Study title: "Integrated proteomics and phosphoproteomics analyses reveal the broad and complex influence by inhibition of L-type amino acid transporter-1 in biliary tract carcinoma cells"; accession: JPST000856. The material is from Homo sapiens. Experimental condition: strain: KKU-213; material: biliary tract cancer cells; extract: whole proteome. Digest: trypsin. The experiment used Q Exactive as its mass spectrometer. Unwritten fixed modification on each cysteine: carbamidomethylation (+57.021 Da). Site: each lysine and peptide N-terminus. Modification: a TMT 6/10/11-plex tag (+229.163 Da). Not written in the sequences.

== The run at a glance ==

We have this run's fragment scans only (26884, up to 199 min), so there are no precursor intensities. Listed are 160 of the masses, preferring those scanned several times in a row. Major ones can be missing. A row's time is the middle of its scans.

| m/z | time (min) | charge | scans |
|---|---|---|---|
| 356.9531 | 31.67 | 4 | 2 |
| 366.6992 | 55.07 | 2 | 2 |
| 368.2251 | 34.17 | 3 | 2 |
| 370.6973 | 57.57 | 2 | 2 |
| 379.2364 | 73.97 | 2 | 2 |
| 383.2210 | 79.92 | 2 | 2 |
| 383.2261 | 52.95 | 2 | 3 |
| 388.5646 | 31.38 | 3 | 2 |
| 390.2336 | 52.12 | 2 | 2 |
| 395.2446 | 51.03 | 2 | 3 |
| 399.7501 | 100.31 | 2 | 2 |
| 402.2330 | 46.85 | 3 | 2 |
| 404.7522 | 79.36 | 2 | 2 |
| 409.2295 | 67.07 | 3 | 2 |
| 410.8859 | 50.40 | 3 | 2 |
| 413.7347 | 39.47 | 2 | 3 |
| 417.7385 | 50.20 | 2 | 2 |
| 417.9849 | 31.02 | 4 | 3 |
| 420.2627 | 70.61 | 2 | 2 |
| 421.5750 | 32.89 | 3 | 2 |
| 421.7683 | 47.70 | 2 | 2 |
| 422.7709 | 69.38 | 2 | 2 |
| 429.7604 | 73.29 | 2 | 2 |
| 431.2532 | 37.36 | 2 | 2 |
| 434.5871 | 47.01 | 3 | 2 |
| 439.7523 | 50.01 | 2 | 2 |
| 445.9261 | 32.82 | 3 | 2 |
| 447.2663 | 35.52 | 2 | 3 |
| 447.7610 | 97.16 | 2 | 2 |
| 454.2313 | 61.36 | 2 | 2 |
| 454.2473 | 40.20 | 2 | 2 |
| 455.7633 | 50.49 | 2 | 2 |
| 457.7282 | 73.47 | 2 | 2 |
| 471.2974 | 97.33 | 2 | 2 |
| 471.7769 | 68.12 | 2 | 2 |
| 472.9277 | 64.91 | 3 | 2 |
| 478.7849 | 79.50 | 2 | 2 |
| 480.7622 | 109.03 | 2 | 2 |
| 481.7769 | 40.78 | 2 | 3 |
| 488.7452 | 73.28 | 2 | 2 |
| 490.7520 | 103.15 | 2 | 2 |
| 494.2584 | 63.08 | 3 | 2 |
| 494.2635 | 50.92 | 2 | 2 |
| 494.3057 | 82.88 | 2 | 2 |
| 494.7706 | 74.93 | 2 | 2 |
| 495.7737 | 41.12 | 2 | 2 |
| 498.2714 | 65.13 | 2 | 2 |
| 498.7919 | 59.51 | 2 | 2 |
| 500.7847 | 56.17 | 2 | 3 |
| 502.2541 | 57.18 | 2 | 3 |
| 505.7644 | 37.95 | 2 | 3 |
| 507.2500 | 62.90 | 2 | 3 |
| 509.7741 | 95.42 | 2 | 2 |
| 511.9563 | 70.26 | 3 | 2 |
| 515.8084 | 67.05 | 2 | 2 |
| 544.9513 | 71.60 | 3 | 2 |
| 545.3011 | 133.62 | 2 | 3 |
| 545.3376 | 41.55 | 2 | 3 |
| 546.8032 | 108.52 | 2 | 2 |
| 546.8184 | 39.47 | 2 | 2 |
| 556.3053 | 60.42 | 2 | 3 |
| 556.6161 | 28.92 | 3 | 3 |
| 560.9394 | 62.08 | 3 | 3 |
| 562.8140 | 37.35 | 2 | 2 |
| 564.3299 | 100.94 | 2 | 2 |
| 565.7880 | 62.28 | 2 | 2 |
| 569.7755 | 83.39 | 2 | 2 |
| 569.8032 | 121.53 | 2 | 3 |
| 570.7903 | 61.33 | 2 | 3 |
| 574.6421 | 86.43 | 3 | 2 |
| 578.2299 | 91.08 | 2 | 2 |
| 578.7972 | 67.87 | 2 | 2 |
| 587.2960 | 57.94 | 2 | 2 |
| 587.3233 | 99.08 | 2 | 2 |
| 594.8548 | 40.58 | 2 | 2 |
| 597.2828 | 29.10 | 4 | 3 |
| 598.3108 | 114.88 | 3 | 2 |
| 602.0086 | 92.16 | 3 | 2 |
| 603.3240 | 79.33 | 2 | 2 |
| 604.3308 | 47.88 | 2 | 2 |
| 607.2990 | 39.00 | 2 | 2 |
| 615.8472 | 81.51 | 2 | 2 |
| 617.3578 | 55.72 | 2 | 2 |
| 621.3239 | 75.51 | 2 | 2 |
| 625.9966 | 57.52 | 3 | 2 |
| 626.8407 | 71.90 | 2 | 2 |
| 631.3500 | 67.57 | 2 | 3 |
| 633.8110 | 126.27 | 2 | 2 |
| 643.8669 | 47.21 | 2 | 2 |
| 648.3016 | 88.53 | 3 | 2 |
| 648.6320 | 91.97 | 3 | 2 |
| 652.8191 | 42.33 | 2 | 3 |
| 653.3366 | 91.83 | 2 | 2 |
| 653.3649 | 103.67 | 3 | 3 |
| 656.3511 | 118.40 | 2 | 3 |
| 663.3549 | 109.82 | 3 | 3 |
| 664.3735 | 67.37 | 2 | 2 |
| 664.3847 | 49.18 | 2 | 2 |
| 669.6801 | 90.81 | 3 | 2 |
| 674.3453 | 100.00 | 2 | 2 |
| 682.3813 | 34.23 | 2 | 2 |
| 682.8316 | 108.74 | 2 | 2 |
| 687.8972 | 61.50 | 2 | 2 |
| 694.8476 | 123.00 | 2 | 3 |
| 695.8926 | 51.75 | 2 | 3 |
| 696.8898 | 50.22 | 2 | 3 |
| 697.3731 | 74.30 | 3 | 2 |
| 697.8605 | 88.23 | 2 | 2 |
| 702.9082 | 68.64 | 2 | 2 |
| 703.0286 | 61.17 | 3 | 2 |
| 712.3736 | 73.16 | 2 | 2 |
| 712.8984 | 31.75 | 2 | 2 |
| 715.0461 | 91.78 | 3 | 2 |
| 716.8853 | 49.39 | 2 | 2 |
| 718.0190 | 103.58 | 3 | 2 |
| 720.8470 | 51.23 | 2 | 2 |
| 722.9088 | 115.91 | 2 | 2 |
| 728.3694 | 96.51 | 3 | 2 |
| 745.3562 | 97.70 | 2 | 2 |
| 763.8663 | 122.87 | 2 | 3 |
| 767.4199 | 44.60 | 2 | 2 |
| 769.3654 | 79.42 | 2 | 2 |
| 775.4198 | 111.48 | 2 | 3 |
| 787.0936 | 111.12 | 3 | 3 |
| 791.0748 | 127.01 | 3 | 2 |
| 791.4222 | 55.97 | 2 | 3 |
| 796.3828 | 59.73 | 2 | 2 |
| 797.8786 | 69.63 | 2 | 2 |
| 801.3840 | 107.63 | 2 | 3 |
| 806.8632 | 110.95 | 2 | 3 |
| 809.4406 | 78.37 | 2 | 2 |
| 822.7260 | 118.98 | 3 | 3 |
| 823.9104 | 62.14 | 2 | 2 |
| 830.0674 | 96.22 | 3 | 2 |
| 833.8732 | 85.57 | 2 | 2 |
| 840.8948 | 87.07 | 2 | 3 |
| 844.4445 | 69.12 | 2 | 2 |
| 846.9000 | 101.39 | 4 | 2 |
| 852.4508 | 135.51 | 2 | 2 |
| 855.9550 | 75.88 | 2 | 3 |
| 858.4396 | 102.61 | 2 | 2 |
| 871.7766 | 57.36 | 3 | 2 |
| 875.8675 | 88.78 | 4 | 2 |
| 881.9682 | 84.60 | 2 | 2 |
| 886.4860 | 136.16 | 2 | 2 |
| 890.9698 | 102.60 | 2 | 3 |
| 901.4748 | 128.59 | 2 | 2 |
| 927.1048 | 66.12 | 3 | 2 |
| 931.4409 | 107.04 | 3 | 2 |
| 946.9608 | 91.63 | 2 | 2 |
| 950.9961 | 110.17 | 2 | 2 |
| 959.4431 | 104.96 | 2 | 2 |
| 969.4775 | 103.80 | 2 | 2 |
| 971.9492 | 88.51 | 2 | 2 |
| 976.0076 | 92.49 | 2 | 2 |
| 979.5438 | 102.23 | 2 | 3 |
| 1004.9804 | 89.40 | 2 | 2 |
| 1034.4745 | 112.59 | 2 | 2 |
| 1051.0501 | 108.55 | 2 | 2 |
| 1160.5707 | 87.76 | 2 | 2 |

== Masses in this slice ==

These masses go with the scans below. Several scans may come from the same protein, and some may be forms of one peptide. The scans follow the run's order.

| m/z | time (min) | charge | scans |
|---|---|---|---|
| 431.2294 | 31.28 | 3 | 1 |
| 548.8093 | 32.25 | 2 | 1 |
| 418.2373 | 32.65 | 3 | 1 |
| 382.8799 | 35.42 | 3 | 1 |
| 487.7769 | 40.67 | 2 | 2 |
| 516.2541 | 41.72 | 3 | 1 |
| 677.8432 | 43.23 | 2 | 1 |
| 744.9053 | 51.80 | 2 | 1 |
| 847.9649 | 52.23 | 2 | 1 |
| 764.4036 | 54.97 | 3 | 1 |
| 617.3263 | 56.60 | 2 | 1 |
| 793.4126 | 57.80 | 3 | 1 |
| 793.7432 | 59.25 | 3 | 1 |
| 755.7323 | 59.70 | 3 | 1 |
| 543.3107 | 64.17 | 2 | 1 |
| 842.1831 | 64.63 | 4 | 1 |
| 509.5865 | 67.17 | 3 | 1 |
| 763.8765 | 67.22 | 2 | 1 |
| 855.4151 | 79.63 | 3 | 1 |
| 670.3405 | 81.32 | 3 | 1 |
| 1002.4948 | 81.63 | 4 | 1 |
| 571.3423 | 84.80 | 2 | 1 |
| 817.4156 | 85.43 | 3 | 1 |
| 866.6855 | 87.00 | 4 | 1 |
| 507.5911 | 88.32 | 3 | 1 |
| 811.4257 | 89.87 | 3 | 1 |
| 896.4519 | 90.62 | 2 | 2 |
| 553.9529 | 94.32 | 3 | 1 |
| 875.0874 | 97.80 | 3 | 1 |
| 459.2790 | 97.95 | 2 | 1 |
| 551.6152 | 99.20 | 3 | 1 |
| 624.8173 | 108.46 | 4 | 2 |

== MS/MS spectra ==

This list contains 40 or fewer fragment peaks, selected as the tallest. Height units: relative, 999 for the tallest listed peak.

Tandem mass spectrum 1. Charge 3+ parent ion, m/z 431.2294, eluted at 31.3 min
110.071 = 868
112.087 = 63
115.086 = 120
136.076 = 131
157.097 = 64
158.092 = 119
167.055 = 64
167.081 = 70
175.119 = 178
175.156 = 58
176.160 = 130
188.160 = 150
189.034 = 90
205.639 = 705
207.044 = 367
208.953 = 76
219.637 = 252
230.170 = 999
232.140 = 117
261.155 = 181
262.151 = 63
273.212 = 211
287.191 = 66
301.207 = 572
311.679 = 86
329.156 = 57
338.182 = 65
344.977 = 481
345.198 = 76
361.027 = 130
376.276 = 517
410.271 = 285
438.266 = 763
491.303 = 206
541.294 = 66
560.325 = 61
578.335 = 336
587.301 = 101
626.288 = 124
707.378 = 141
Likeliest peptide: AHM[+15.9949]ESDK - 99%
Protein: Nuclear pore complex protein Nup98-Nup96 (NUP98, P52948)
Fragment ions:
230.170: whole tag
110.071: H immonium
438.266: b2+
301.207: b1+
376.276: y1+
578.335: y3+
410.271: a2+
219.637: b2++
273.212: a1+
491.303: y2+
707.378: y4+
560.325: y3-H2O+

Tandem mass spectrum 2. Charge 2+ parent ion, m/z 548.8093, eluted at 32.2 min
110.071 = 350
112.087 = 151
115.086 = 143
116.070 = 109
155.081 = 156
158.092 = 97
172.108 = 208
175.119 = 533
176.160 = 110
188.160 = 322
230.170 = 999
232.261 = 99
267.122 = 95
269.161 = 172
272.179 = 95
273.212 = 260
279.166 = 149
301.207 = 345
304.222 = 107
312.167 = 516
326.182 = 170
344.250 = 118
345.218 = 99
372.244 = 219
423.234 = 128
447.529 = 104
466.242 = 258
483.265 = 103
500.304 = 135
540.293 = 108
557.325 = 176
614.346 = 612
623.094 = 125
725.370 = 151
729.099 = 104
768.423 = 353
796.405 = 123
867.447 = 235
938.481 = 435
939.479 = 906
Likeliest peptide: AAQGGPGPGR - 99%
Protein: Aspartate beta-hydroxylase domain-containing protein 1 (ASPHD1, Q5U4P2)
Fragment ions:
230.170: whole tag
614.346: b5+
175.119: y1+
312.167: y3-NH3+
768.423: b7+
301.207: b1+
273.212: a1+
466.242: y5-NH3+
372.244: b2+
557.325: b4+
155.081: int(GP)
112.087: R-NH3 immonium
725.370: y8+
500.304: b3+
796.405: y9+
344.250: a2+
540.293: y6+
483.265: y5+
158.092: y1-NH3+

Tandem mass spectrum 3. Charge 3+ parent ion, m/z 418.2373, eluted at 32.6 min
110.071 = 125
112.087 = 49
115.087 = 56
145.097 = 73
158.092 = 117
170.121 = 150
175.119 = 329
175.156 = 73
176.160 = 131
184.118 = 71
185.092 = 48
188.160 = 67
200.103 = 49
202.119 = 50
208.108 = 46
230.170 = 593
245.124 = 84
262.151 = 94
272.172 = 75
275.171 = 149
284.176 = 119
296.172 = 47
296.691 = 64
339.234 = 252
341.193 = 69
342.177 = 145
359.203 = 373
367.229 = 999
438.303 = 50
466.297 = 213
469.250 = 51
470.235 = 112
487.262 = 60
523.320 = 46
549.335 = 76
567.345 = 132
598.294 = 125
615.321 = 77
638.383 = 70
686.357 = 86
Likeliest peptide: HVTAQQPSR - 99%
Protein: Heterogeneous nuclear ribonucleoprotein D-like (HNRNPDL, O14979)
Fragment ions:
367.229: b1+
230.170: whole tag
359.203: y3+
175.119: y1+
339.234: a1+
466.297: b2+
275.171: b3-H2O++
342.177: y3-NH3+
567.345: b3+
110.071: H immonium
598.294: y5-NH3+
284.176: b3++
158.092: y1-NH3+
470.235: y4-NH3+
262.151: y2+
686.357: y6+
245.124: y2-NH3+
615.321: y5+
549.335: b3-H2O+
184.118: b1++
638.383: b4+
341.193: y3-H2O+
487.262: y4+
469.250: y4-H2O+
438.303: a2+
200.103: int(AQ)
112.087: R-NH3 immonium
185.092: int(PS)

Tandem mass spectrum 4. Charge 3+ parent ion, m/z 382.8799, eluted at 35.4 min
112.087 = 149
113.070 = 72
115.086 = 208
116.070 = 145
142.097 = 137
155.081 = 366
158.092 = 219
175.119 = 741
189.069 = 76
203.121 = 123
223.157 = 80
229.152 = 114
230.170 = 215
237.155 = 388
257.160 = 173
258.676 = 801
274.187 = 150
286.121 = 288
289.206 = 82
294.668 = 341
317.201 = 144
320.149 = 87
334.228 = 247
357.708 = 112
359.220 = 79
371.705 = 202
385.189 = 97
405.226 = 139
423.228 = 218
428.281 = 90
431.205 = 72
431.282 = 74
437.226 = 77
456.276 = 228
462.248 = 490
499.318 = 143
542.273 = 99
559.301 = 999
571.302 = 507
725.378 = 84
Likeliest peptide: SRDPGMVR - 99%
Protein: DNA replication licensing factor MCM7 (MCM7, P33993)
Fragment ions:
559.301: y5+
175.119: y1+
571.302: b3-NH3+
462.248: y4+
237.155: b2++
155.081: int(PG)
294.668: b3++
286.121: int(PGM)
456.276: b2-NH3+
158.092: y1-NH3+
230.170: whole tag
371.705: b5++
257.160: y2-NH3+
274.187: y2+
112.087: R-NH3 immonium
317.201: b1+
405.226: y3+
542.273: y5-NH3+
385.189: int(PGMV)
725.378: b5-NH3+
289.206: a1+
437.226: b6++
189.069: int(GM)

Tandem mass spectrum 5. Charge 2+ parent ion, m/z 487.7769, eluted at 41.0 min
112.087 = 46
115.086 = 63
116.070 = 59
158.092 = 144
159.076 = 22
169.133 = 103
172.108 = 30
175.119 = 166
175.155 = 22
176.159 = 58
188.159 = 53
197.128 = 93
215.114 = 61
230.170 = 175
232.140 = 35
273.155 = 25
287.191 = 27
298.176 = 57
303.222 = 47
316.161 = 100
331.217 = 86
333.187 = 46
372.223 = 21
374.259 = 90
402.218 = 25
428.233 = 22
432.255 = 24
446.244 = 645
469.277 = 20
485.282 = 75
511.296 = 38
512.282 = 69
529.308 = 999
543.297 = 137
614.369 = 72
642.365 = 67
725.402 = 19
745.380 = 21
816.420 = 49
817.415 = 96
Likeliest peptide: TDPVTGR - 99%
Protein: Heterogeneous nuclear ribonucleoprotein D-like (HNRNPDL, O14979)
Fragment ions:
529.308: y5+
446.244: b2+
230.170: whole tag
175.119: y1+
158.092: y1-NH3+
543.297: b3+
169.133: int(PV-CO)
316.161: y3-NH3+
197.128: int(PV)
331.217: b1+
614.369: a4+
512.282: y5-NH3+
642.365: b4+
215.114: y2-NH3+
298.176: int(PVT)
303.222: a1+
333.187: y3+
112.087: R-NH3 immonium
511.296: y5-H2O+
232.140: y2+
432.255: y4+
159.076: int(TG)
428.233: b2-H2O+
725.402: b5-H2O+

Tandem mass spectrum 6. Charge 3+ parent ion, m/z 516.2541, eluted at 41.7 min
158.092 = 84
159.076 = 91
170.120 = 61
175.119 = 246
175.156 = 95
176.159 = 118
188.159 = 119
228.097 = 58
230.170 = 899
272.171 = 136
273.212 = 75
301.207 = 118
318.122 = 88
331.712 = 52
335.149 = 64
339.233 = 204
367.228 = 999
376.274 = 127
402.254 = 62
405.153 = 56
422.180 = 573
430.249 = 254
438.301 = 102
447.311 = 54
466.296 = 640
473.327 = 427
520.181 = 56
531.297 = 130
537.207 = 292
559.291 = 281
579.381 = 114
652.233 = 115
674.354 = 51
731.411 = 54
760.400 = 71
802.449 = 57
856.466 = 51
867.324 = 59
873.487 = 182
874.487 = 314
Likeliest peptide: HVLTGSADN[+0.9840]SCR - 99%
Protein: Eukaryotic translation initiation factor 3 subunit I (EIF3I, Q13347)
Fragment ions:
367.228: b1+
230.170: whole tag
466.296: b2+
422.180: y3+
537.207: y4+
175.119: y1+
339.233: a1+
652.233: y5+
579.381: b3+
438.301: a2+
159.076: int(TG)
318.122: y2-NH3+
158.092: y1-NH3+
335.149: y2+
867.324: y8+
520.181: y4-NH3+
405.153: y3-NH3+
331.712: b4-H2O++

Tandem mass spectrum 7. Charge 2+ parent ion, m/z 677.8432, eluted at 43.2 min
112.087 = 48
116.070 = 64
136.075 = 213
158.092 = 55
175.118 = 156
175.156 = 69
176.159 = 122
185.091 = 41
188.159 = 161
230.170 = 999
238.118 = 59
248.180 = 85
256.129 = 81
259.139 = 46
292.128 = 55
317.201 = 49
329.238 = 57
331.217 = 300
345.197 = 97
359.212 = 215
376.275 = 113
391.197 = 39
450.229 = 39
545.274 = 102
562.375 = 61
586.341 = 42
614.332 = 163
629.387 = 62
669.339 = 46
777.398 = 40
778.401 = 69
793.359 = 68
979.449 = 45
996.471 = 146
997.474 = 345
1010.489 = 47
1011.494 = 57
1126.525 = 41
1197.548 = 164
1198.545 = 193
Likeliest peptide: EPSAYQSSTR - 99%
Protein: Cyclin-dependent kinase 12 (CDK12, Q9NYV4)
Fragment ions:
230.170: whole tag
331.217: a1+
359.212: b1+
136.075: Y immonium
614.332: b4+
175.118: y1+
996.471: y9+
256.129: int(PSA)
238.118: int(PSA-H2O)
158.092: y1-NH3+
112.087: R-NH3 immonium
259.139: y2-NH3+
979.449: y9-NH3+
586.341: a4+
777.398: b5+
450.229: y4+

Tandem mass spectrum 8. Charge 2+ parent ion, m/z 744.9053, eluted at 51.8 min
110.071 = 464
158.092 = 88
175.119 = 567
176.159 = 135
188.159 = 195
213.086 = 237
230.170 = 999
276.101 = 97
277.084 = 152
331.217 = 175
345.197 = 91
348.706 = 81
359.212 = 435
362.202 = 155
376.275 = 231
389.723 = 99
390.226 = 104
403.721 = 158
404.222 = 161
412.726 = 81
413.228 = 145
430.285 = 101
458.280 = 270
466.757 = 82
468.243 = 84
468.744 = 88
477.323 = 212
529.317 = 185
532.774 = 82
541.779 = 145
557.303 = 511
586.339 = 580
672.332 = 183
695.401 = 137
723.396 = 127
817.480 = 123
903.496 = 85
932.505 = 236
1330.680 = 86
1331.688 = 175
Likeliest peptide: DKDDLGPDR - 95%
Protein: GTPase-activating protein and VPS9 domain-containing protein 1 (GAPVD1, Q14C86)
Fragment ions:
230.170: whole tag
175.119: y1+
557.303: y5+
932.505: b4+
672.332: y6+
817.480: b3+
345.197: b1+
158.092: y1-NH3+
466.757: b4++

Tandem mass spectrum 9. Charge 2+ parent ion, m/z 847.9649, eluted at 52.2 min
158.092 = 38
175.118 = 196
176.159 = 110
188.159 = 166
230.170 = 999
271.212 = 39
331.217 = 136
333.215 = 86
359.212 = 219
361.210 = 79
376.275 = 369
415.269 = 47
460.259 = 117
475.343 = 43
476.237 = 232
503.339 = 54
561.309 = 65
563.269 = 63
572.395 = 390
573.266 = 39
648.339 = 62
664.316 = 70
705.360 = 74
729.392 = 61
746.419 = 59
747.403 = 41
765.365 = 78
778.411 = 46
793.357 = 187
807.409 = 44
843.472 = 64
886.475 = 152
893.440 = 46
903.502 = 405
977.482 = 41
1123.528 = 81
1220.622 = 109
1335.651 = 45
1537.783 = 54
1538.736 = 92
Likeliest peptide: ETTSGTSTEPVK - 99%
Protein: Cyclin-dependent kinase 12 (CDK12, Q9NYV4)
Fragment ions:
230.170: whole tag
572.395: y3+
376.275: y1+
359.212: b1+
331.217: a1+
460.259: b2+
1123.528: b9+
705.360: b5+
561.309: b3+
648.339: b4+
893.440: b7+
475.343: y2+

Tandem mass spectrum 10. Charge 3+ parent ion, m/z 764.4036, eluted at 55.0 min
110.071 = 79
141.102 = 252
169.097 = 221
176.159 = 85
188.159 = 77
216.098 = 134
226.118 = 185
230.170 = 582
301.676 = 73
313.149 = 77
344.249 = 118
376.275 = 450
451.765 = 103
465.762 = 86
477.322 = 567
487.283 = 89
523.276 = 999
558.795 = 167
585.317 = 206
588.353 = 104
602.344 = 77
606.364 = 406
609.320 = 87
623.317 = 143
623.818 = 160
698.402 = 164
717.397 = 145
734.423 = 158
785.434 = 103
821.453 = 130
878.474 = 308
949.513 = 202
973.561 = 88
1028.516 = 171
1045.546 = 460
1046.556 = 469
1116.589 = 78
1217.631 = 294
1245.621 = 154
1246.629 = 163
Likeliest peptide: RSELSQDAEPAGSQETK - 99%
Protein: U3 small nucleolar RNA-associated protein 14 homolog A (UTP14A, Q9BVJ6)
Fragment ions:
523.276: b7++
230.170: whole tag
477.322: y2+
1046.556: y8+
1045.546: b7+
376.275: y1+
606.364: y3+
878.474: y6+
1217.631: a9+
141.102: int(PA-CO)
169.097: int(PA)
585.317: b3-NH3+
949.513: y7+
226.118: int(PAG)
1028.516: b7-NH3+
558.795: b8++
698.402: b4-NH3+
1246.629: b9+ iso1
623.818: b9++ iso1
734.423: y4+
1245.621: b9+
717.397: y4-NH3+
623.317: b9++
216.098: int(SQ)
821.453: y5+
588.353: y3-H2O+
785.434: b5-NH3+
465.762: b6++
1116.589: b8+
313.149: int(PAGS)
602.344: b3+
301.676: b3++

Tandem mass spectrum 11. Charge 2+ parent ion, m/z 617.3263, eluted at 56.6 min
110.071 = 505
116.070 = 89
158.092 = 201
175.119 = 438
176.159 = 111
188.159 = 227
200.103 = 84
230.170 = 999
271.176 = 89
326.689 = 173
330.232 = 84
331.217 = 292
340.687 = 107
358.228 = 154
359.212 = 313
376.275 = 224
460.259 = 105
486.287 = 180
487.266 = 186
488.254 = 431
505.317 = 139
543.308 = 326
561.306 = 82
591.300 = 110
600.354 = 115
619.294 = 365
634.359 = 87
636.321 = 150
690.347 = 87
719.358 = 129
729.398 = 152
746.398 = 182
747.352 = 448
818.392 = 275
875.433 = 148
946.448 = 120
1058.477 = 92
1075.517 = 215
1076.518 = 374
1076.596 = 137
Likeliest peptide: EEMQAQLR - 99%
Protein: SUN domain-containing protein 2 (SUN2, Q9UH99)
Fragment ions:
230.170: whole tag
747.352: b4+
175.119: y1+
488.254: b2+
619.294: b3+
359.212: b1+
331.217: a1+
818.392: b5+
158.092: y1-NH3+
746.398: y6+
875.433: y7+
719.358: a4+
946.448: b6+
591.300: a3+
460.259: a2+
271.176: y2-NH3+
200.103: int(QA)

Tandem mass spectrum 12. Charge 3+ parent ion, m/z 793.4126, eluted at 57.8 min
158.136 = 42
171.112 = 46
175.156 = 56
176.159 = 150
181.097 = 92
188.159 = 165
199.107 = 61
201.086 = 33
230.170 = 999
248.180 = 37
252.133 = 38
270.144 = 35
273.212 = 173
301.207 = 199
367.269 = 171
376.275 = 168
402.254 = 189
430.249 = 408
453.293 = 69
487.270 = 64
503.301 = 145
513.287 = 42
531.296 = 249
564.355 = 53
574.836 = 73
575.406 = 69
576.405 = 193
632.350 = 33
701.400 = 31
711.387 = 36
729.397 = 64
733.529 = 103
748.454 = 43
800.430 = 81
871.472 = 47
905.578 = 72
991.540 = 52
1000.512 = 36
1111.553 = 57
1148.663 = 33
Likeliest peptide: AETPTAAEDDNEGDKK - 99%
Protein: Eukaryotic translation initiation factor 5B (EIF5B, O60841)
Fragment ions:
230.170: whole tag
430.249: b2+
531.296: b3+
301.207: b1+
402.254: a2+
273.212: a1+
367.269: y2++
376.275: y1+
503.301: a3+
733.529: y2+
181.097: int(TP-H2O)
800.430: b6+
574.836: y6++
905.578: y4+
453.293: y4++
729.397: b5+
199.107: int(TP)
871.472: b7+
171.112: int(TP-CO)
513.287: b3-H2O+
252.133: int(PTA-H2O)
711.387: b5-H2O+
1000.512: b8+
270.144: int(PTA)
201.086: int(AE)
632.350: y7++
1148.663: y6+
701.400: a5+

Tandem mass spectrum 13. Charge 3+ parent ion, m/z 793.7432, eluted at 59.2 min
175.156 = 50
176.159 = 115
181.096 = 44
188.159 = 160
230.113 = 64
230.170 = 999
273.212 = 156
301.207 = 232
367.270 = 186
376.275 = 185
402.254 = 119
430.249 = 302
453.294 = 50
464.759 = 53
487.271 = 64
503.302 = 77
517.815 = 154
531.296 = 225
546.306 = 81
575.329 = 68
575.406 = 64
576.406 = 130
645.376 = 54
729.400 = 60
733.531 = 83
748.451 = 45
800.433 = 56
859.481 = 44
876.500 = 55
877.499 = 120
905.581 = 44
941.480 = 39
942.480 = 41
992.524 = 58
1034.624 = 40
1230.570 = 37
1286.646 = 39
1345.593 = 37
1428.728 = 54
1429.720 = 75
Compared with scan 12, the neutral mass is about 0.99 Da heavier. Recurring here: that scan's b3+, b5+, b6+, y1+, y2+, y2++, y4+ and y4++. Shifted by that mass, divided by the ion's charge: scan 12's y6++ to 575.329.
Likeliest peptide: AETPTAAEDDN[+0.9840]EGDKK - 99%
Protein: Eukaryotic translation initiation factor 5B (EIF5B, O60841)
Fragment ions:
230.170: whole tag
430.249: b2+
301.207: b1+
531.296: b3+
367.270: y2++
376.275: y1+
273.212: a1+
517.815: y5++
402.254: a2+
733.531: y2+
503.302: a3+
575.329: y6++
729.400: b5+
800.433: b6+
453.294: y4++
905.581: y4+
1034.624: y5+
1230.570: b10+
1345.593: b11+

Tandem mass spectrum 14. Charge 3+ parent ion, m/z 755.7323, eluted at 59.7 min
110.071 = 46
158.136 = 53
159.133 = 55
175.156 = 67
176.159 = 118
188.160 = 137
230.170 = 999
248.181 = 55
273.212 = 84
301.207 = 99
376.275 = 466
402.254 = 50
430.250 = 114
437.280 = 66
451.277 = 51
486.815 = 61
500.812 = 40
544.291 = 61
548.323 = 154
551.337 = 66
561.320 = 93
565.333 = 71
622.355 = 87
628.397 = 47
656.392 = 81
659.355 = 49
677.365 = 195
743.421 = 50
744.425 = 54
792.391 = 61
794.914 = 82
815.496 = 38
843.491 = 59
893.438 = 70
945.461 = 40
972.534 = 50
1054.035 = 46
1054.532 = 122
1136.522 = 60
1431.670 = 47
Likeliest peptide: AENKVENETDEGDK - 99%
Protein: SWI/SNF complex subunit SMARCC1 (SMARCC1, Q92922)
Fragment ions:
230.170: whole tag
376.275: y1+
677.365: y4+
548.323: y3+
430.250: b2+
301.207: b1+
622.355: b7++
273.212: a1+
794.914: b10++
565.333: b6++
893.438: y6+
544.291: b3+
792.391: y5+
1136.522: y8+
451.277: b4++
402.254: a2+
659.355: y4-H2O+
945.461: b13++
500.812: b5++

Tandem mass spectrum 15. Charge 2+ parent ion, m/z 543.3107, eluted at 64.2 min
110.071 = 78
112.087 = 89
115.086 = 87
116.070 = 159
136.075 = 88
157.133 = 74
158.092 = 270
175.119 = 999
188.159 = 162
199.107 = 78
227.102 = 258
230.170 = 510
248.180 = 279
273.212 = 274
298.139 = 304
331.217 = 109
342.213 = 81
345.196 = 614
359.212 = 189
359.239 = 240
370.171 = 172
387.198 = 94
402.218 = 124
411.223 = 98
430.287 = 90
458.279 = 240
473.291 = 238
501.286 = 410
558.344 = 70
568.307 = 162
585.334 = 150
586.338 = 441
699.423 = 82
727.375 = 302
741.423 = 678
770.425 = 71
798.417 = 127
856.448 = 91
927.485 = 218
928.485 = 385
Likeliest peptide: N[+0.9840]GVPEALR - 99%
Protein: Rab GTPase-activating protein 1 (RABGAP1, Q9Y3P9)
Fragment ions:
175.119: y1+
741.423: y7+
345.196: b1+
230.170: whole tag
501.286: b3+
298.139: int(PEA)
727.375: b5+
158.092: y1-NH3+
227.102: int(PE)
359.239: y3+
473.291: a3+
568.307: y5-NH3+
585.334: y5+
798.417: b6+
402.218: b2+
411.223: int(PEAL)
112.087: R-NH3 immonium
342.213: y3-NH3+
199.107: int(PE-CO)
770.425: a6+

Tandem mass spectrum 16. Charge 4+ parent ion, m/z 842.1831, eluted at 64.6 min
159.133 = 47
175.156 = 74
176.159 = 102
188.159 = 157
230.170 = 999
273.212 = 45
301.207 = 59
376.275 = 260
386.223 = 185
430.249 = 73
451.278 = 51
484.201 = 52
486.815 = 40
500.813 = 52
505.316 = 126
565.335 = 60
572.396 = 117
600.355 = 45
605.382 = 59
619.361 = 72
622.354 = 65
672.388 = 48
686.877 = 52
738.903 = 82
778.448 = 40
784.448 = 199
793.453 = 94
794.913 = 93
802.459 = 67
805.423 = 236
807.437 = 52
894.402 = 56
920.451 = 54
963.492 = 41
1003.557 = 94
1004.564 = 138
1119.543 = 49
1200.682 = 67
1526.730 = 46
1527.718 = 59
Relative to scan 14, the neutral mass is about 1100.53 Da heavier. Shared peaks include scan 14's b1+, b2+, b4++, b5++, b6++, b7++, b10++ and y1+.
Likeliest peptide: AENKVENETDEGDKAQDGENEK - 99%
Protein: SWI/SNF complex subunit SMARCC1 (SMARCC1, Q92922)
Fragment ions:
230.170: whole tag
376.275: y1+
805.423: y5+
505.316: y2+
794.913: b10++
738.903: y9++
430.249: b2+
619.361: y3+
622.354: b7++
565.335: b6++
301.207: b1+
920.451: y6+
500.813: b5++
686.877: b8++
451.278: b4++
1119.543: y8+
672.388: int(DKAQ)
273.212: a1+

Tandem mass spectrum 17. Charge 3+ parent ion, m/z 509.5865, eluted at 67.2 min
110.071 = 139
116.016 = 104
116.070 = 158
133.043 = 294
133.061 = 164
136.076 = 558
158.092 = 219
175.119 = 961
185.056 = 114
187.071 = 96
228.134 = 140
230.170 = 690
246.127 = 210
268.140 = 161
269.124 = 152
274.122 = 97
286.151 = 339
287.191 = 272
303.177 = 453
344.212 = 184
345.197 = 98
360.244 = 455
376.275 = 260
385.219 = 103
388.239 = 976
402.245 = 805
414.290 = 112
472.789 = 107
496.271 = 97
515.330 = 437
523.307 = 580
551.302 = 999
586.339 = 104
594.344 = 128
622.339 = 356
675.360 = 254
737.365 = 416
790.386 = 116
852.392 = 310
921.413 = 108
Likeliest peptide: GTYADDCLVQR - 99%
Protein: rRNA-processing protein FCF1 homolog (FCF1, Q9Y324)
Fragment ions:
551.302: b3+
388.239: b2+
175.119: y1+
402.245: y3+
230.170: whole tag
523.307: a3+
136.076: Y immonium
360.244: a2+
303.177: y2+
515.330: y4+
737.365: b5+
622.339: b4+
286.151: y2-NH3+
852.392: b6+
133.043: C(cam) immonium
287.191: b1+
675.360: y5+
158.092: y1-NH3+
246.127: int(CL-CO)
228.134: int(VQ)
594.344: a4+
790.386: y6+
385.219: y3-NH3+
274.122: int(CL)
187.071: int(AD)

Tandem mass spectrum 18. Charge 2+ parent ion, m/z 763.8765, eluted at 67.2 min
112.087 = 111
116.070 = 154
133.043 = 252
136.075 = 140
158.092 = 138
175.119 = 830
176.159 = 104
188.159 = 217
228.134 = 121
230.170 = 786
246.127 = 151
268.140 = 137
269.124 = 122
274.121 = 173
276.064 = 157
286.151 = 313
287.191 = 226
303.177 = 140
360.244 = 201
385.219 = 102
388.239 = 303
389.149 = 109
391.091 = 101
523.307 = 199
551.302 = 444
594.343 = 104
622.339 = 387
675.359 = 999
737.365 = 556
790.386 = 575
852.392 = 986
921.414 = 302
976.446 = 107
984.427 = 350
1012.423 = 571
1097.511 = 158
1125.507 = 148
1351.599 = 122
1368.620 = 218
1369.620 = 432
Same neutral mass as scan 17, in a different charge state and at about the same time. Shared peaks include that scan's b3+, b4+, b5+, b6+, y1+, y2+, y5+ and y6+.
Likeliest peptide: GTYADDCLVQR - 99%
Protein: rRNA-processing protein FCF1 homolog (FCF1, Q9Y324)
Fragment ions:
675.359: y5+
852.392: b6+
175.119: y1+
230.170: whole tag
790.386: y6+
1012.423: b7+
737.365: b5+
551.302: b3+
622.339: b4+
984.427: a7+
286.151: y2-NH3+
388.239: b2+
133.043: C(cam) immonium
287.191: b1+
360.244: a2+
523.307: a3+
274.121: int(CL)
1097.511: a8+
276.064: int(DC)
246.127: int(CL-CO)
1125.507: b8+
136.075: Y immonium
303.177: y2+
158.092: y1-NH3+
228.134: int(VQ)
112.087: R-NH3 immonium
389.149: int(DCL)
976.446: y8+
594.343: a4+
385.219: y3-NH3+
391.091: int(DDC)

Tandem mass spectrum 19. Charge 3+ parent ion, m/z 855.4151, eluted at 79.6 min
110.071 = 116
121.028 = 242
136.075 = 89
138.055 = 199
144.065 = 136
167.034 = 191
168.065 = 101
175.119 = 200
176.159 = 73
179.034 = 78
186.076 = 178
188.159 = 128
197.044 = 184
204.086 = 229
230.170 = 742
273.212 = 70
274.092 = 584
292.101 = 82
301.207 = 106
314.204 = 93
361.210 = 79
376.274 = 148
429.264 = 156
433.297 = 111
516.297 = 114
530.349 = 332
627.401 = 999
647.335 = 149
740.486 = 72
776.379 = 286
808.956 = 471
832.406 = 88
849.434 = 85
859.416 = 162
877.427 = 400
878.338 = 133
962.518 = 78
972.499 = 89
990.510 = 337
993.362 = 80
Likeliest peptide: AQSMETLPPGK with O-linked sugar of composition HexNAc1Hex1NeuAc2 (+947.323 Da); the site is not settled - 90%
Protein: Polypeptide N-acetylgalactosaminyltransferase 2 (GALNT2, Q10471)
Fragment ions:
627.401: y4+
230.170: whole tag
274.092: oxonium NeuAc-H2O
808.956: Y0++
877.427: b6+
990.510: b7+
530.349: y3+
776.379: b5+
204.086: oxonium HexNAc
138.055: oxonium HexNAc fragment
186.076: oxonium HexNAc-H2O
859.416: b6-H2O+
429.264: b2+
647.335: b4+
376.274: y1+
144.065: oxonium HexNAc fragment
516.297: b3+
433.297: y2+
301.207: b1+
168.065: oxonium HexNAc-2H2O
314.204: y4++
972.499: b7-H2O+
849.434: a6+
292.101: oxonium NeuAc
962.518: a7+
740.486: y5+
273.212: a1+

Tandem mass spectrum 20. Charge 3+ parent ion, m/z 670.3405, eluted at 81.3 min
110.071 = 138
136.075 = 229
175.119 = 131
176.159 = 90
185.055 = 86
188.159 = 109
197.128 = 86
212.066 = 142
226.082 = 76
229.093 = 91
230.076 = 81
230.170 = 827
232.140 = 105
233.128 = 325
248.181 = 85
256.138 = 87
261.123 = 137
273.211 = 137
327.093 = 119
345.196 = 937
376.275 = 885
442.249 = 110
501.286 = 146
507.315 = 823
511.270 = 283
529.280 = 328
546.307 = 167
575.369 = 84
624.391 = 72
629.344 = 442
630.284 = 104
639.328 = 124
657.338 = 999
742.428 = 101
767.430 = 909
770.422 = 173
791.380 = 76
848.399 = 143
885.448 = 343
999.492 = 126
Likeliest peptide: DPSQIDNNEPYMK - 99%
Protein: Eukaryotic translation initiation factor 3 subunit I (EIF3I, Q13347)
Fragment ions:
657.338: b4+
345.196: b1+
767.430: y4+
376.275: y1+
230.170: whole tag
507.315: y2+
629.344: a4+
885.448: b6+
529.280: b3+
233.128: int(PY-CO)
511.270: b3-H2O+
136.075: Y immonium
770.422: b5+
501.286: a3+
261.123: int(PY)
999.492: b7+
639.328: b4-H2O+
442.249: b2+
742.428: a5+
229.093: int(NN)
230.076: int(DN)

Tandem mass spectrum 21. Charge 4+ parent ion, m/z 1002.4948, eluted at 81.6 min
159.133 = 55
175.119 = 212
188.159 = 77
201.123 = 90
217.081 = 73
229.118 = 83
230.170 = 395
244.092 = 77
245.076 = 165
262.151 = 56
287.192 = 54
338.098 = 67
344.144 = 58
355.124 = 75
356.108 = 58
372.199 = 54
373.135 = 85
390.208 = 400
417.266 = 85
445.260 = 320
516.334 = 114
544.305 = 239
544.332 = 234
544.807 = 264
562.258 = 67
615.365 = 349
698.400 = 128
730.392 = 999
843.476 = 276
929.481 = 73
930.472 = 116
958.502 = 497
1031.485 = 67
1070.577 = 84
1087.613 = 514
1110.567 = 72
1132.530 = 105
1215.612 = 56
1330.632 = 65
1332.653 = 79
Likeliest peptide: GGTVADLDEQDEETVTAGGKEDEDPAKGDQSR - 90%
Protein: SWI/SNF complex subunit SMARCC1 (SMARCC1, Q92922)
Fragment ions:
730.392: b6+
1087.613: y8+
958.502: b8+
390.208: y3+
230.170: whole tag
615.365: b5+
445.260: b3+
843.476: b7+
544.807: y8++ iso1
544.305: y8++
544.332: b4+
175.119: y1+
245.076: int(DE)
698.400: int(PAKGD)
516.334: a4+
201.123: int(TV)
417.266: a3+
373.135: int(DEQ)
1070.577: y8-NH3+
229.118: int(DL)
244.092: int(QD)
355.124: int(DEQ-H2O)
217.081: int(DE-CO)
562.258: y5+
1330.632: b11+
344.144: int(DLD)
1215.612: b10+
262.151: y2+
372.199: y3-H2O+
287.192: b1+

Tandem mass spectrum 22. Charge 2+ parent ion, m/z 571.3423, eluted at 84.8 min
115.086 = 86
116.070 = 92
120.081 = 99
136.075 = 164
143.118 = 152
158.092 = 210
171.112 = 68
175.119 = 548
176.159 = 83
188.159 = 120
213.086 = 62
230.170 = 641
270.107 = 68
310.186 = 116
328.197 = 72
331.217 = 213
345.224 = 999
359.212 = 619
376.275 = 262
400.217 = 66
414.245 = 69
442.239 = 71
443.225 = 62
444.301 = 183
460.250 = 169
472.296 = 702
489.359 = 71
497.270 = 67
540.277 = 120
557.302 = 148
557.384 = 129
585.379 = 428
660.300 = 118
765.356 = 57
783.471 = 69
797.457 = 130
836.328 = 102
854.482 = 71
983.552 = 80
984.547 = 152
Likeliest peptide: IELPDLGR - 98%
Protein: Lipoxygenase homology domain-containing protein 1 (LOXHD1, Q8IVV2)
Fragment ions:
345.224: y3+
472.296: b2+
230.170: whole tag
175.119: y1+
585.379: b3+
158.092: y1-NH3+
444.301: a2+
460.250: y4+
143.118: int(LG-CO)
557.302: y5+
797.457: b5+
557.384: a3+
540.277: y5-NH3+
328.197: y3-NH3+
442.239: y4-H2O+
171.112: int(LG)
400.217: y7++
443.225: y4-NH3+
213.086: int(PD)

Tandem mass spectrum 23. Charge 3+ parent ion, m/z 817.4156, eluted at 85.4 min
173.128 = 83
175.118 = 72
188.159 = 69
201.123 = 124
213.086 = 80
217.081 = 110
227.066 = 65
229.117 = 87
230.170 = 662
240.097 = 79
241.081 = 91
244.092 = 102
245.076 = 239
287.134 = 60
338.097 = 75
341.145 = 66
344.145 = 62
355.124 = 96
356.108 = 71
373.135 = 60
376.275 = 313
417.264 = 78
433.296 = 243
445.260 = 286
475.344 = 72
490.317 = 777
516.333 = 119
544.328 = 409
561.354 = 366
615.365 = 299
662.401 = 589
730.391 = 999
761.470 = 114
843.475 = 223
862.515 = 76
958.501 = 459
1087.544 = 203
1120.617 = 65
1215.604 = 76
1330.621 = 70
Relative to scan 21, this peptide measures about 1556.73 Da lighter. The peaks in common include that scan's b3+, b4+, b5+, b6+, b7+, b8+, b10+ and b11+.
Likeliest peptide: GGTVADLDEQDEETVTAGGK - 99%
Protein: SWI/SNF complex subunit SMARCC1 (SMARCC1, Q92922)
Fragment ions:
730.391: b6+
490.317: y3+
230.170: whole tag
662.401: y5+
958.501: b8+
544.328: b4+
561.354: y4+
376.275: y1+
615.365: b5+
445.260: b3+
433.296: y2+
245.076: int(DE)
843.475: b7+
1087.544: b9+
201.123: int(TV)
516.333: a4+
761.470: y6+
217.081: int(DE-CO)
244.092: int(QD)
355.124: int(DEQ-H2O)
229.117: int(DL)
173.128: int(TV-CO)
417.264: a3+
862.515: y7+
1215.604: b10+
1330.621: b11+
227.066: int(DE-H2O)
344.145: int(DLD)
287.134: int(TAGG)
373.135: int(DEQ)

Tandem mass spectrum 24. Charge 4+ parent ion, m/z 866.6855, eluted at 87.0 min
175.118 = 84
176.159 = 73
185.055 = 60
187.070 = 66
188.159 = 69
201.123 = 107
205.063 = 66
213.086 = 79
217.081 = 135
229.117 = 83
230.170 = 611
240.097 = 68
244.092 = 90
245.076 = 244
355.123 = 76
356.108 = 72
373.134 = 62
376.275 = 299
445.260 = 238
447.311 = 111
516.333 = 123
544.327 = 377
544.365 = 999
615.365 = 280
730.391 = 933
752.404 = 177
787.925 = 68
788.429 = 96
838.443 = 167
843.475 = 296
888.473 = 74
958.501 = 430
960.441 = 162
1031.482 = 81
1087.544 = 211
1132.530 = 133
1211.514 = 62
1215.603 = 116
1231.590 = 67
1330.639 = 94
Compared with scan 21, this peptide measures about 543.24 Da lighter. The peaks in common include scan 21's b3+, b4+, b5+, b6+, b7+, b8+, b10+ and b11+. Shifted by that mass: scan 21's y8+ to 544.365 (y3+ here).
Likeliest peptide: GGTVADLDEQDEETVTAGGKEDEDPAK - 99%
Protein: SWI/SNF complex subunit SMARCC1 (SMARCC1, Q92922)
Fragment ions:
544.365: y3+
730.391: b6+
230.170: whole tag
958.501: b8+
544.327: b4+
376.275: y1+
843.475: b7+
615.365: b5+
245.076: int(DE)
445.260: b3+
1087.544: b9+
752.404: y10++
838.443: y12++
217.081: int(DE-CO)
516.333: a4+
1215.603: b10+
447.311: y2+
201.123: int(TV)
788.429: y5+
1330.639: b11+
244.092: int(QD)
229.117: int(DL)
213.086: int(DP)
355.123: int(DEQ-H2O)
787.925: y11++
187.070: int(AD)
373.134: int(DEQ)

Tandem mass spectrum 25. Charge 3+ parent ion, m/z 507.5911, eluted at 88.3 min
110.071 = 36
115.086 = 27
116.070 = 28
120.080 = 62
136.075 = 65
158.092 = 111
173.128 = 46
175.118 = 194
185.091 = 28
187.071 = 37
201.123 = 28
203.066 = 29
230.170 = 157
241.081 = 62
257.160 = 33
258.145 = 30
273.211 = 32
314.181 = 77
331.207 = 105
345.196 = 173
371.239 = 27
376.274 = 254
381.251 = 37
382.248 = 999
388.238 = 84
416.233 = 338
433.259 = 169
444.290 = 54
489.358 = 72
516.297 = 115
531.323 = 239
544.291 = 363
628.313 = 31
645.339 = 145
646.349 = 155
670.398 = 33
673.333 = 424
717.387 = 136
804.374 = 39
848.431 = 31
Likeliest peptide: DAQEMADSLGVR - 99%
Protein: Eukaryotic translation initiation factor 5B (EIF5B, O60841)
Fragment ions:
673.333: b4+
544.291: b3+
416.233: b2+
531.323: y5+
175.118: y1+
345.196: b1+
230.170: whole tag
646.349: y6+
645.339: a4+
717.387: y7+
516.297: a3+
158.092: y1-NH3+
331.207: y3+
388.238: a2+
314.181: y3-NH3+
444.290: y4+
173.128: int(SL-CO)
804.374: b5+
187.071: int(AD)
257.160: y2-NH3+
848.431: y8+
258.145: int(SLG)
203.066: int(DS)
201.123: int(SL)

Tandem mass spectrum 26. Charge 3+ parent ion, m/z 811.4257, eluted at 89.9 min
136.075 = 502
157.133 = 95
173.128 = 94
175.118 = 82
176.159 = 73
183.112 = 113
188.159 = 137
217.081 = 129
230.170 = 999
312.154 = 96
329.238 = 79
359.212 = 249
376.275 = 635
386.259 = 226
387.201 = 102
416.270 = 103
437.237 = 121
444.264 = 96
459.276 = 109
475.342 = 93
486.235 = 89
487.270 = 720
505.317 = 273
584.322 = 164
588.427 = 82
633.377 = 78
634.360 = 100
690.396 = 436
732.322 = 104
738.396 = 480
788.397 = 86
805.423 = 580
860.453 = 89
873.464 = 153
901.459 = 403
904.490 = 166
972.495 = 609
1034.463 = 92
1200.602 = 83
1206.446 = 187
Likeliest peptide: EQPPGYAIDTVQVN[+0.9840]GQEK - 99%
Protein: Mitochondrial Rho GTPase 2 (RHOT2, Q8IXI1)
Fragment ions:
230.170: whole tag
487.270: b2+
376.275: y1+
972.495: b7+
805.423: y5+
136.075: Y immonium
738.396: b5+
690.396: y4+
901.459: b6+
505.317: y2+
359.212: b1+
904.490: y6+
584.322: b3+
873.464: a6+
217.081: int(DT)
459.276: a2+
486.235: int(PPGYA)
788.397: y5-NH3+
1200.602: b9+
633.377: y3+

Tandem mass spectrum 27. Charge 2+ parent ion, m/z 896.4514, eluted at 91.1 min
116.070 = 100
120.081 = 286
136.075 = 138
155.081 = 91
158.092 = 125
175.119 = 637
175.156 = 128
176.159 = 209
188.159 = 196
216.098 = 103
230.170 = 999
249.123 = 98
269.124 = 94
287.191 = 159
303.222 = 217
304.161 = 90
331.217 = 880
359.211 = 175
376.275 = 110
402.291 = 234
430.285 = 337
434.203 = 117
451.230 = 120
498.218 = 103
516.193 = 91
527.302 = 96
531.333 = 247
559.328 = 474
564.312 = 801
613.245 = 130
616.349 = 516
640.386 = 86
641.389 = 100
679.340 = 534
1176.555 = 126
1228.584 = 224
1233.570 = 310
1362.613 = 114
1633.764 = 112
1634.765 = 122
Likeliest peptide: TVQ[+0.9840]GPPTSDDIFER - 99%
Protein: Ornithine aminotransferase, mitochondrial (OAT, P04181)
Fragment ions:
230.170: whole tag
331.217: b1+
564.312: y4+
175.119: y1+
679.340: y5+
616.349: b4+
559.328: b3+
430.285: b2+
1233.570: y11+
120.081: F immonium
531.333: a3+
402.291: a2+
1228.584: b10+
303.222: a1+
613.245: int(PPTSDD)
1176.555: y10+
158.092: y1-NH3+
451.230: y3+
434.203: y3-NH3+
1362.613: y12+
498.218: int(PPTSD)
155.081: int(GP)
516.193: int(PTSDD)
304.161: y2+

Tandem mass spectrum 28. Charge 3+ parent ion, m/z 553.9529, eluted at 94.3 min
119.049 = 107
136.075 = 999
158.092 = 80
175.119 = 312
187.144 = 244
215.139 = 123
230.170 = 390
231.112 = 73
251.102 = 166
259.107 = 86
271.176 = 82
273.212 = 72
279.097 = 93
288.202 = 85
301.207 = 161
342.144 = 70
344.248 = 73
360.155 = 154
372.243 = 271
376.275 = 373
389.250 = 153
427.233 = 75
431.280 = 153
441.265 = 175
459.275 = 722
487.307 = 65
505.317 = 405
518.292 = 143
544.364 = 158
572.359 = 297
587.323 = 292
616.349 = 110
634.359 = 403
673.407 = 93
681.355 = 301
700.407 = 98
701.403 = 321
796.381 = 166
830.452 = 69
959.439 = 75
Likeliest peptide: AASLEYDYETIR - 99%
Protein: Membrane-bound acylglycerophosphatidylinositol O-acyltransferase MBOAT7 (MBOAT7, Q96N66)
Fragment ions:
136.075: Y immonium
459.275: b3+
230.170: whole tag
701.403: b5+
175.119: y1+
681.355: y5+
572.359: b4+
372.243: b2+
187.144: int(TI-CO)
441.265: b3-H2O+
796.381: y6+
251.102: int(YD-CO)
301.207: b1+
544.364: a4+
431.280: a3+
389.250: y3+
518.292: y4+
215.139: int(TI)
673.407: a5+
279.097: int(YD)
288.202: y2+
271.176: y2-NH3+
158.092: y1-NH3+
959.439: y7+
344.248: a2+
273.212: a1+

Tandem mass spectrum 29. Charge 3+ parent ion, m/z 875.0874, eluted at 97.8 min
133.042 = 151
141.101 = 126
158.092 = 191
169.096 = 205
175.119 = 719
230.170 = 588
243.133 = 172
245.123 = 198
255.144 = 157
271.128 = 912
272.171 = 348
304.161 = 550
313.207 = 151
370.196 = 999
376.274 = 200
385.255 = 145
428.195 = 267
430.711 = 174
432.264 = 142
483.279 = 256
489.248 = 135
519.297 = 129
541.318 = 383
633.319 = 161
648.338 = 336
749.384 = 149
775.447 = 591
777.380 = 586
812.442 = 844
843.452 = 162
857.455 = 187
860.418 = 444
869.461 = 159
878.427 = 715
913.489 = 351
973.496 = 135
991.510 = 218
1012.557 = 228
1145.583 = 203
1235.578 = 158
Likeliest peptide: TTSEETLEDCSEVTPAMQIPR - 99%
Protein: PR domain zinc finger protein 2 (PRDM2, Q13029)
Fragment ions:
812.442: y7+
175.119: y1+
878.427: b6+
230.170: whole tag
777.380: b5+
860.418: b6-H2O+
913.489: y8+
272.171: y2+
648.338: b4+
428.195: int(PAMQ)
1012.557: y9+
991.510: b7+
169.096: int(PA)
158.092: y1-NH3+
243.133: int(LE)
1235.578: b9+
255.144: y2-NH3+
133.042: C(cam) immonium
749.384: a5+
385.255: y3+
432.264: b2+
973.496: b7-H2O+
519.297: b3+
141.101: int(PA-CO)

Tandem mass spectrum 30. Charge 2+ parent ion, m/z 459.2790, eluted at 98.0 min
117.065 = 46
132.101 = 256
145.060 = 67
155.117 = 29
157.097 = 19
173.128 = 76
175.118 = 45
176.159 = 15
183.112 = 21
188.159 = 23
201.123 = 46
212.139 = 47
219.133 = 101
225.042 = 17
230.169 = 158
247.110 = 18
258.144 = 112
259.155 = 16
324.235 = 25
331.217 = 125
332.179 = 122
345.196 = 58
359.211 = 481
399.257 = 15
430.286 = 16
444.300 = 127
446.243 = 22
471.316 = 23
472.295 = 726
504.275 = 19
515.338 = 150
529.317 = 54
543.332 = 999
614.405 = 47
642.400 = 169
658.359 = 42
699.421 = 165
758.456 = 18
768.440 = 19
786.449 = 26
Likeliest peptide: ELAVGSL - 99%
Protein: Nuclear pore complex protein Nup98-Nup96 (NUP98, P52948)
Fragment ions:
543.332: b3+
472.295: b2+
359.211: b1+
132.101: y1+
642.400: b4+
699.421: b5+
230.169: whole tag
515.338: a3+
444.300: a2+
331.217: a1+
258.144: y3-H2O+
219.133: y2+
145.060: int(GS)
614.405: a4+
117.065: int(GS-CO)
201.123: y2-H2O+
786.449: b6+
157.097: int(VG)
768.440: b6-H2O+
758.456: a6+

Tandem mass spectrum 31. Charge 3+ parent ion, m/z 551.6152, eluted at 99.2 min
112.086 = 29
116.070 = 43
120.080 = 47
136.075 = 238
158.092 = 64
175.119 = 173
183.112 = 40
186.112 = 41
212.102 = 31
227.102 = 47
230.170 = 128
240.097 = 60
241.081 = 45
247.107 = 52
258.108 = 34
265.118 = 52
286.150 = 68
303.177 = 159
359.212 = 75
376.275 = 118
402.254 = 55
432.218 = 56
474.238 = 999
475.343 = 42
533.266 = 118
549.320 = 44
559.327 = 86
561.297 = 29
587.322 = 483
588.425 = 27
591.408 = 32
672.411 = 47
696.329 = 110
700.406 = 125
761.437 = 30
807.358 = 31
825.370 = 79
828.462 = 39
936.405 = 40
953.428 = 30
Likeliest peptide: EDLLQEYTEQR - 99%
Protein: Supervillin (SVIL, O95425)
Fragment ions:
474.238: b2+
587.322: b3+
136.075: Y immonium
175.119: y1+
303.177: y2+
230.170: whole tag
700.406: b4+
533.266: y4+
696.329: y5+
559.327: a3+
825.370: y6+
359.212: b1+
286.150: y2-NH3+
158.092: y1-NH3+
240.097: int(QE-H2O)
432.218: y3+
247.107: int(YT-H2O)
265.118: int(YT)
672.411: a4+
936.405: y7-NH3+
828.462: b5+
258.108: int(QE)
807.358: y6-H2O+
953.428: y7+
112.086: R-NH3 immonium

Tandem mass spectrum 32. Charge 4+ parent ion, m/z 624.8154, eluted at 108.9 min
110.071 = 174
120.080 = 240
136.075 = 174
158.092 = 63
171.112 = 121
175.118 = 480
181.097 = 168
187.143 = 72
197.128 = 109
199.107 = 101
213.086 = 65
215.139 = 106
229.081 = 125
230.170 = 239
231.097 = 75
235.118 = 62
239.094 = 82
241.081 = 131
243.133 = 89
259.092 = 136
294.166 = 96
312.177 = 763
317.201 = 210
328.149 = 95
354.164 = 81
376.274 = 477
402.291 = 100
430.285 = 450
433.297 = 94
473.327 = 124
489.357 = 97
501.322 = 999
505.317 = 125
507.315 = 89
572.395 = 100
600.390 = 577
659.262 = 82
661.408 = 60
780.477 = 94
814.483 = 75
Likeliest peptide: SLAVPTIEELEDEEERN[+0.9840]HR - 90%
Protein: U3 small nucleolar RNA-associated protein 14 homolog A (UTP14A, Q9BVJ6)
Fragment ions:
501.322: b3+
312.177: y2+
600.390: b4+
175.118: y1+
430.285: b2+
230.170: whole tag
317.201: b1+
110.071: H immonium
181.097: int(PT-H2O)
259.092: int(EE)
241.081: int(EE-H2O)
473.327: a3+
171.112: int(AV)
197.128: int(VP)
215.139: int(TI)
199.107: int(PT)
572.395: a4+
402.291: a2+
294.166: y2-H2O+
780.477: b6-H2O+
243.133: int(IE)
231.097: int(EE-CO)
187.143: int(TI-CO)
158.092: y1-NH3+

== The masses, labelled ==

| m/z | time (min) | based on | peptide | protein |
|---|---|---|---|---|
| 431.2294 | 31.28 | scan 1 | AHM[+15.9949]ESDK | NUP98 |
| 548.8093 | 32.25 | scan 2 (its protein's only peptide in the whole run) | AAQGGPGPGR | ASPHD1 (rests on one peptide) |
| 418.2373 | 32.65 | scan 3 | HVTAQQPSR | HNRNPDL |
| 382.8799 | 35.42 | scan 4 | SRDPGMVR | MCM7 |
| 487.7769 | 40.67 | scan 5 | TDPVTGR | HNRNPDL |
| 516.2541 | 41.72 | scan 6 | HVLTGSADN[+0.9840]SCR | EIF3I |
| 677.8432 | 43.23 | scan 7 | EPSAYQSSTR | CDK12 |
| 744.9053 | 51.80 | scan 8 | DKDDLGPDR | GAPVD1 |
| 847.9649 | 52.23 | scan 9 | ETTSGTSTEPVK | CDK12 |
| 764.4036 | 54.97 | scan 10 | RSELSQDAEPAGSQETK | UTP14A |
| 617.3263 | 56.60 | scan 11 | EEMQAQLR | SUN2 |
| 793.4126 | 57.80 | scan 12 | AETPTAAEDDNEGDKK | EIF5B |
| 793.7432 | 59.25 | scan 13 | AETPTAAEDDN[+0.9840]EGDKK | EIF5B |
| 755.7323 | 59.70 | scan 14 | AENKVENETDEGDK | SMARCC1 |
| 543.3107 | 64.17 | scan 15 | N[+0.9840]GVPEALR | RABGAP1 |
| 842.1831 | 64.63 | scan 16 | AENKVENETDEGDKAQDGENEK | SMARCC1 |
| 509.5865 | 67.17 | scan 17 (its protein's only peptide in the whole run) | GTYADDCLVQR | FCF1 (rests on one peptide) |
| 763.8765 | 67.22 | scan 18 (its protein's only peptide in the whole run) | GTYADDCLVQR | FCF1 (rests on one peptide) |
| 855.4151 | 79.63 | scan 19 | AQSMETLPPGK plus O-linked sugar of composition HexNAc1Hex1NeuAc2 (+947.323 Da), site not determined | GALNT2 |
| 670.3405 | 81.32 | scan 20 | DPSQIDNNEPYMK | EIF3I |
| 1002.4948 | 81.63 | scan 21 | GGTVADLDEQDEETVTAGGKEDEDPAKGDQSR | SMARCC1 |
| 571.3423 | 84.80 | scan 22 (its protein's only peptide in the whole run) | IELPDLGR | LOXHD1 (rests on one peptide) |
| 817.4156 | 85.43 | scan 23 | GGTVADLDEQDEETVTAGGK | SMARCC1 |
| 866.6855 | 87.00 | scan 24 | GGTVADLDEQDEETVTAGGKEDEDPAK | SMARCC1 |
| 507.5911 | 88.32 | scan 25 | DAQEMADSLGVR | EIF5B |
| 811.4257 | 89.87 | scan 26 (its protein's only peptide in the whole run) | EQPPGYAIDTVQVN[+0.9840]GQEK | RHOT2 (rests on one peptide) |
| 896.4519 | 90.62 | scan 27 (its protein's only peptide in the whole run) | TVQ[+0.9840]GPPTSDDIFER | OAT (rests on one peptide) |
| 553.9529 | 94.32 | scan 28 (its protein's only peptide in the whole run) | AASLEYDYETIR | MBOAT7 (rests on one peptide) |
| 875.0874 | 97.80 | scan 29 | TTSEETLEDCSEVTPAMQIPR | PRDM2 |
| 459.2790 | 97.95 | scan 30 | ELAVGSL | NUP98 |
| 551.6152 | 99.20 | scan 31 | EDLLQEYTEQR | SVIL |
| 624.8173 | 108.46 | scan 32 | SLAVPTIEELEDEEERN[+0.9840]HR | UTP14A |

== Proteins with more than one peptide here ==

- Scans 1 and 30: 2 peptides of Nuclear pore complex protein Nup98-Nup96 (NUP98, P52948). These scans cover residues 1624-1630 and 1811-1817 of its 1817 residues.
- Scans 3 and 5: 2 peptides of Heterogeneous nuclear ribonucleoprotein D-like (HNRNPDL, O14979). These scans cover residues 60-68 and 181-187 of its 420 residues.
- Scans 6 and 20: 2 peptides of Eukaryotic translation initiation factor 3 subunit I (EIF3I, Q13347). These scans cover residues 66-77 and 129-141 of its 325 residues.
- Scans 7 and 9: 2 peptides of Cyclin-dependent kinase 12 (CDK12, Q9NYV4). These scans cover residues 281-290 and 1069-1080 of its 1490 residues.
- Scans 10 and 32: 2 peptides of U3 small nucleolar RNA-associated protein 14 homolog A (UTP14A, Q9BVJ6). These scans cover residues 433-449 and 574-592 of its 771 residues.
- Scans 12, 13 and 25: 2 peptides of Eukaryotic translation initiation factor 5B (EIF5B, O60841). These scans cover residues 299-314 and 1044-1055 of its 1220 residues.
- Scans 14, 16, 21, 23 and 24: 5 peptides of SWI/SNF complex subunit SMARCC1 (SMARCC1, Q92922). These scans cover residues 402-433 and 793-814 of its 1105 residues.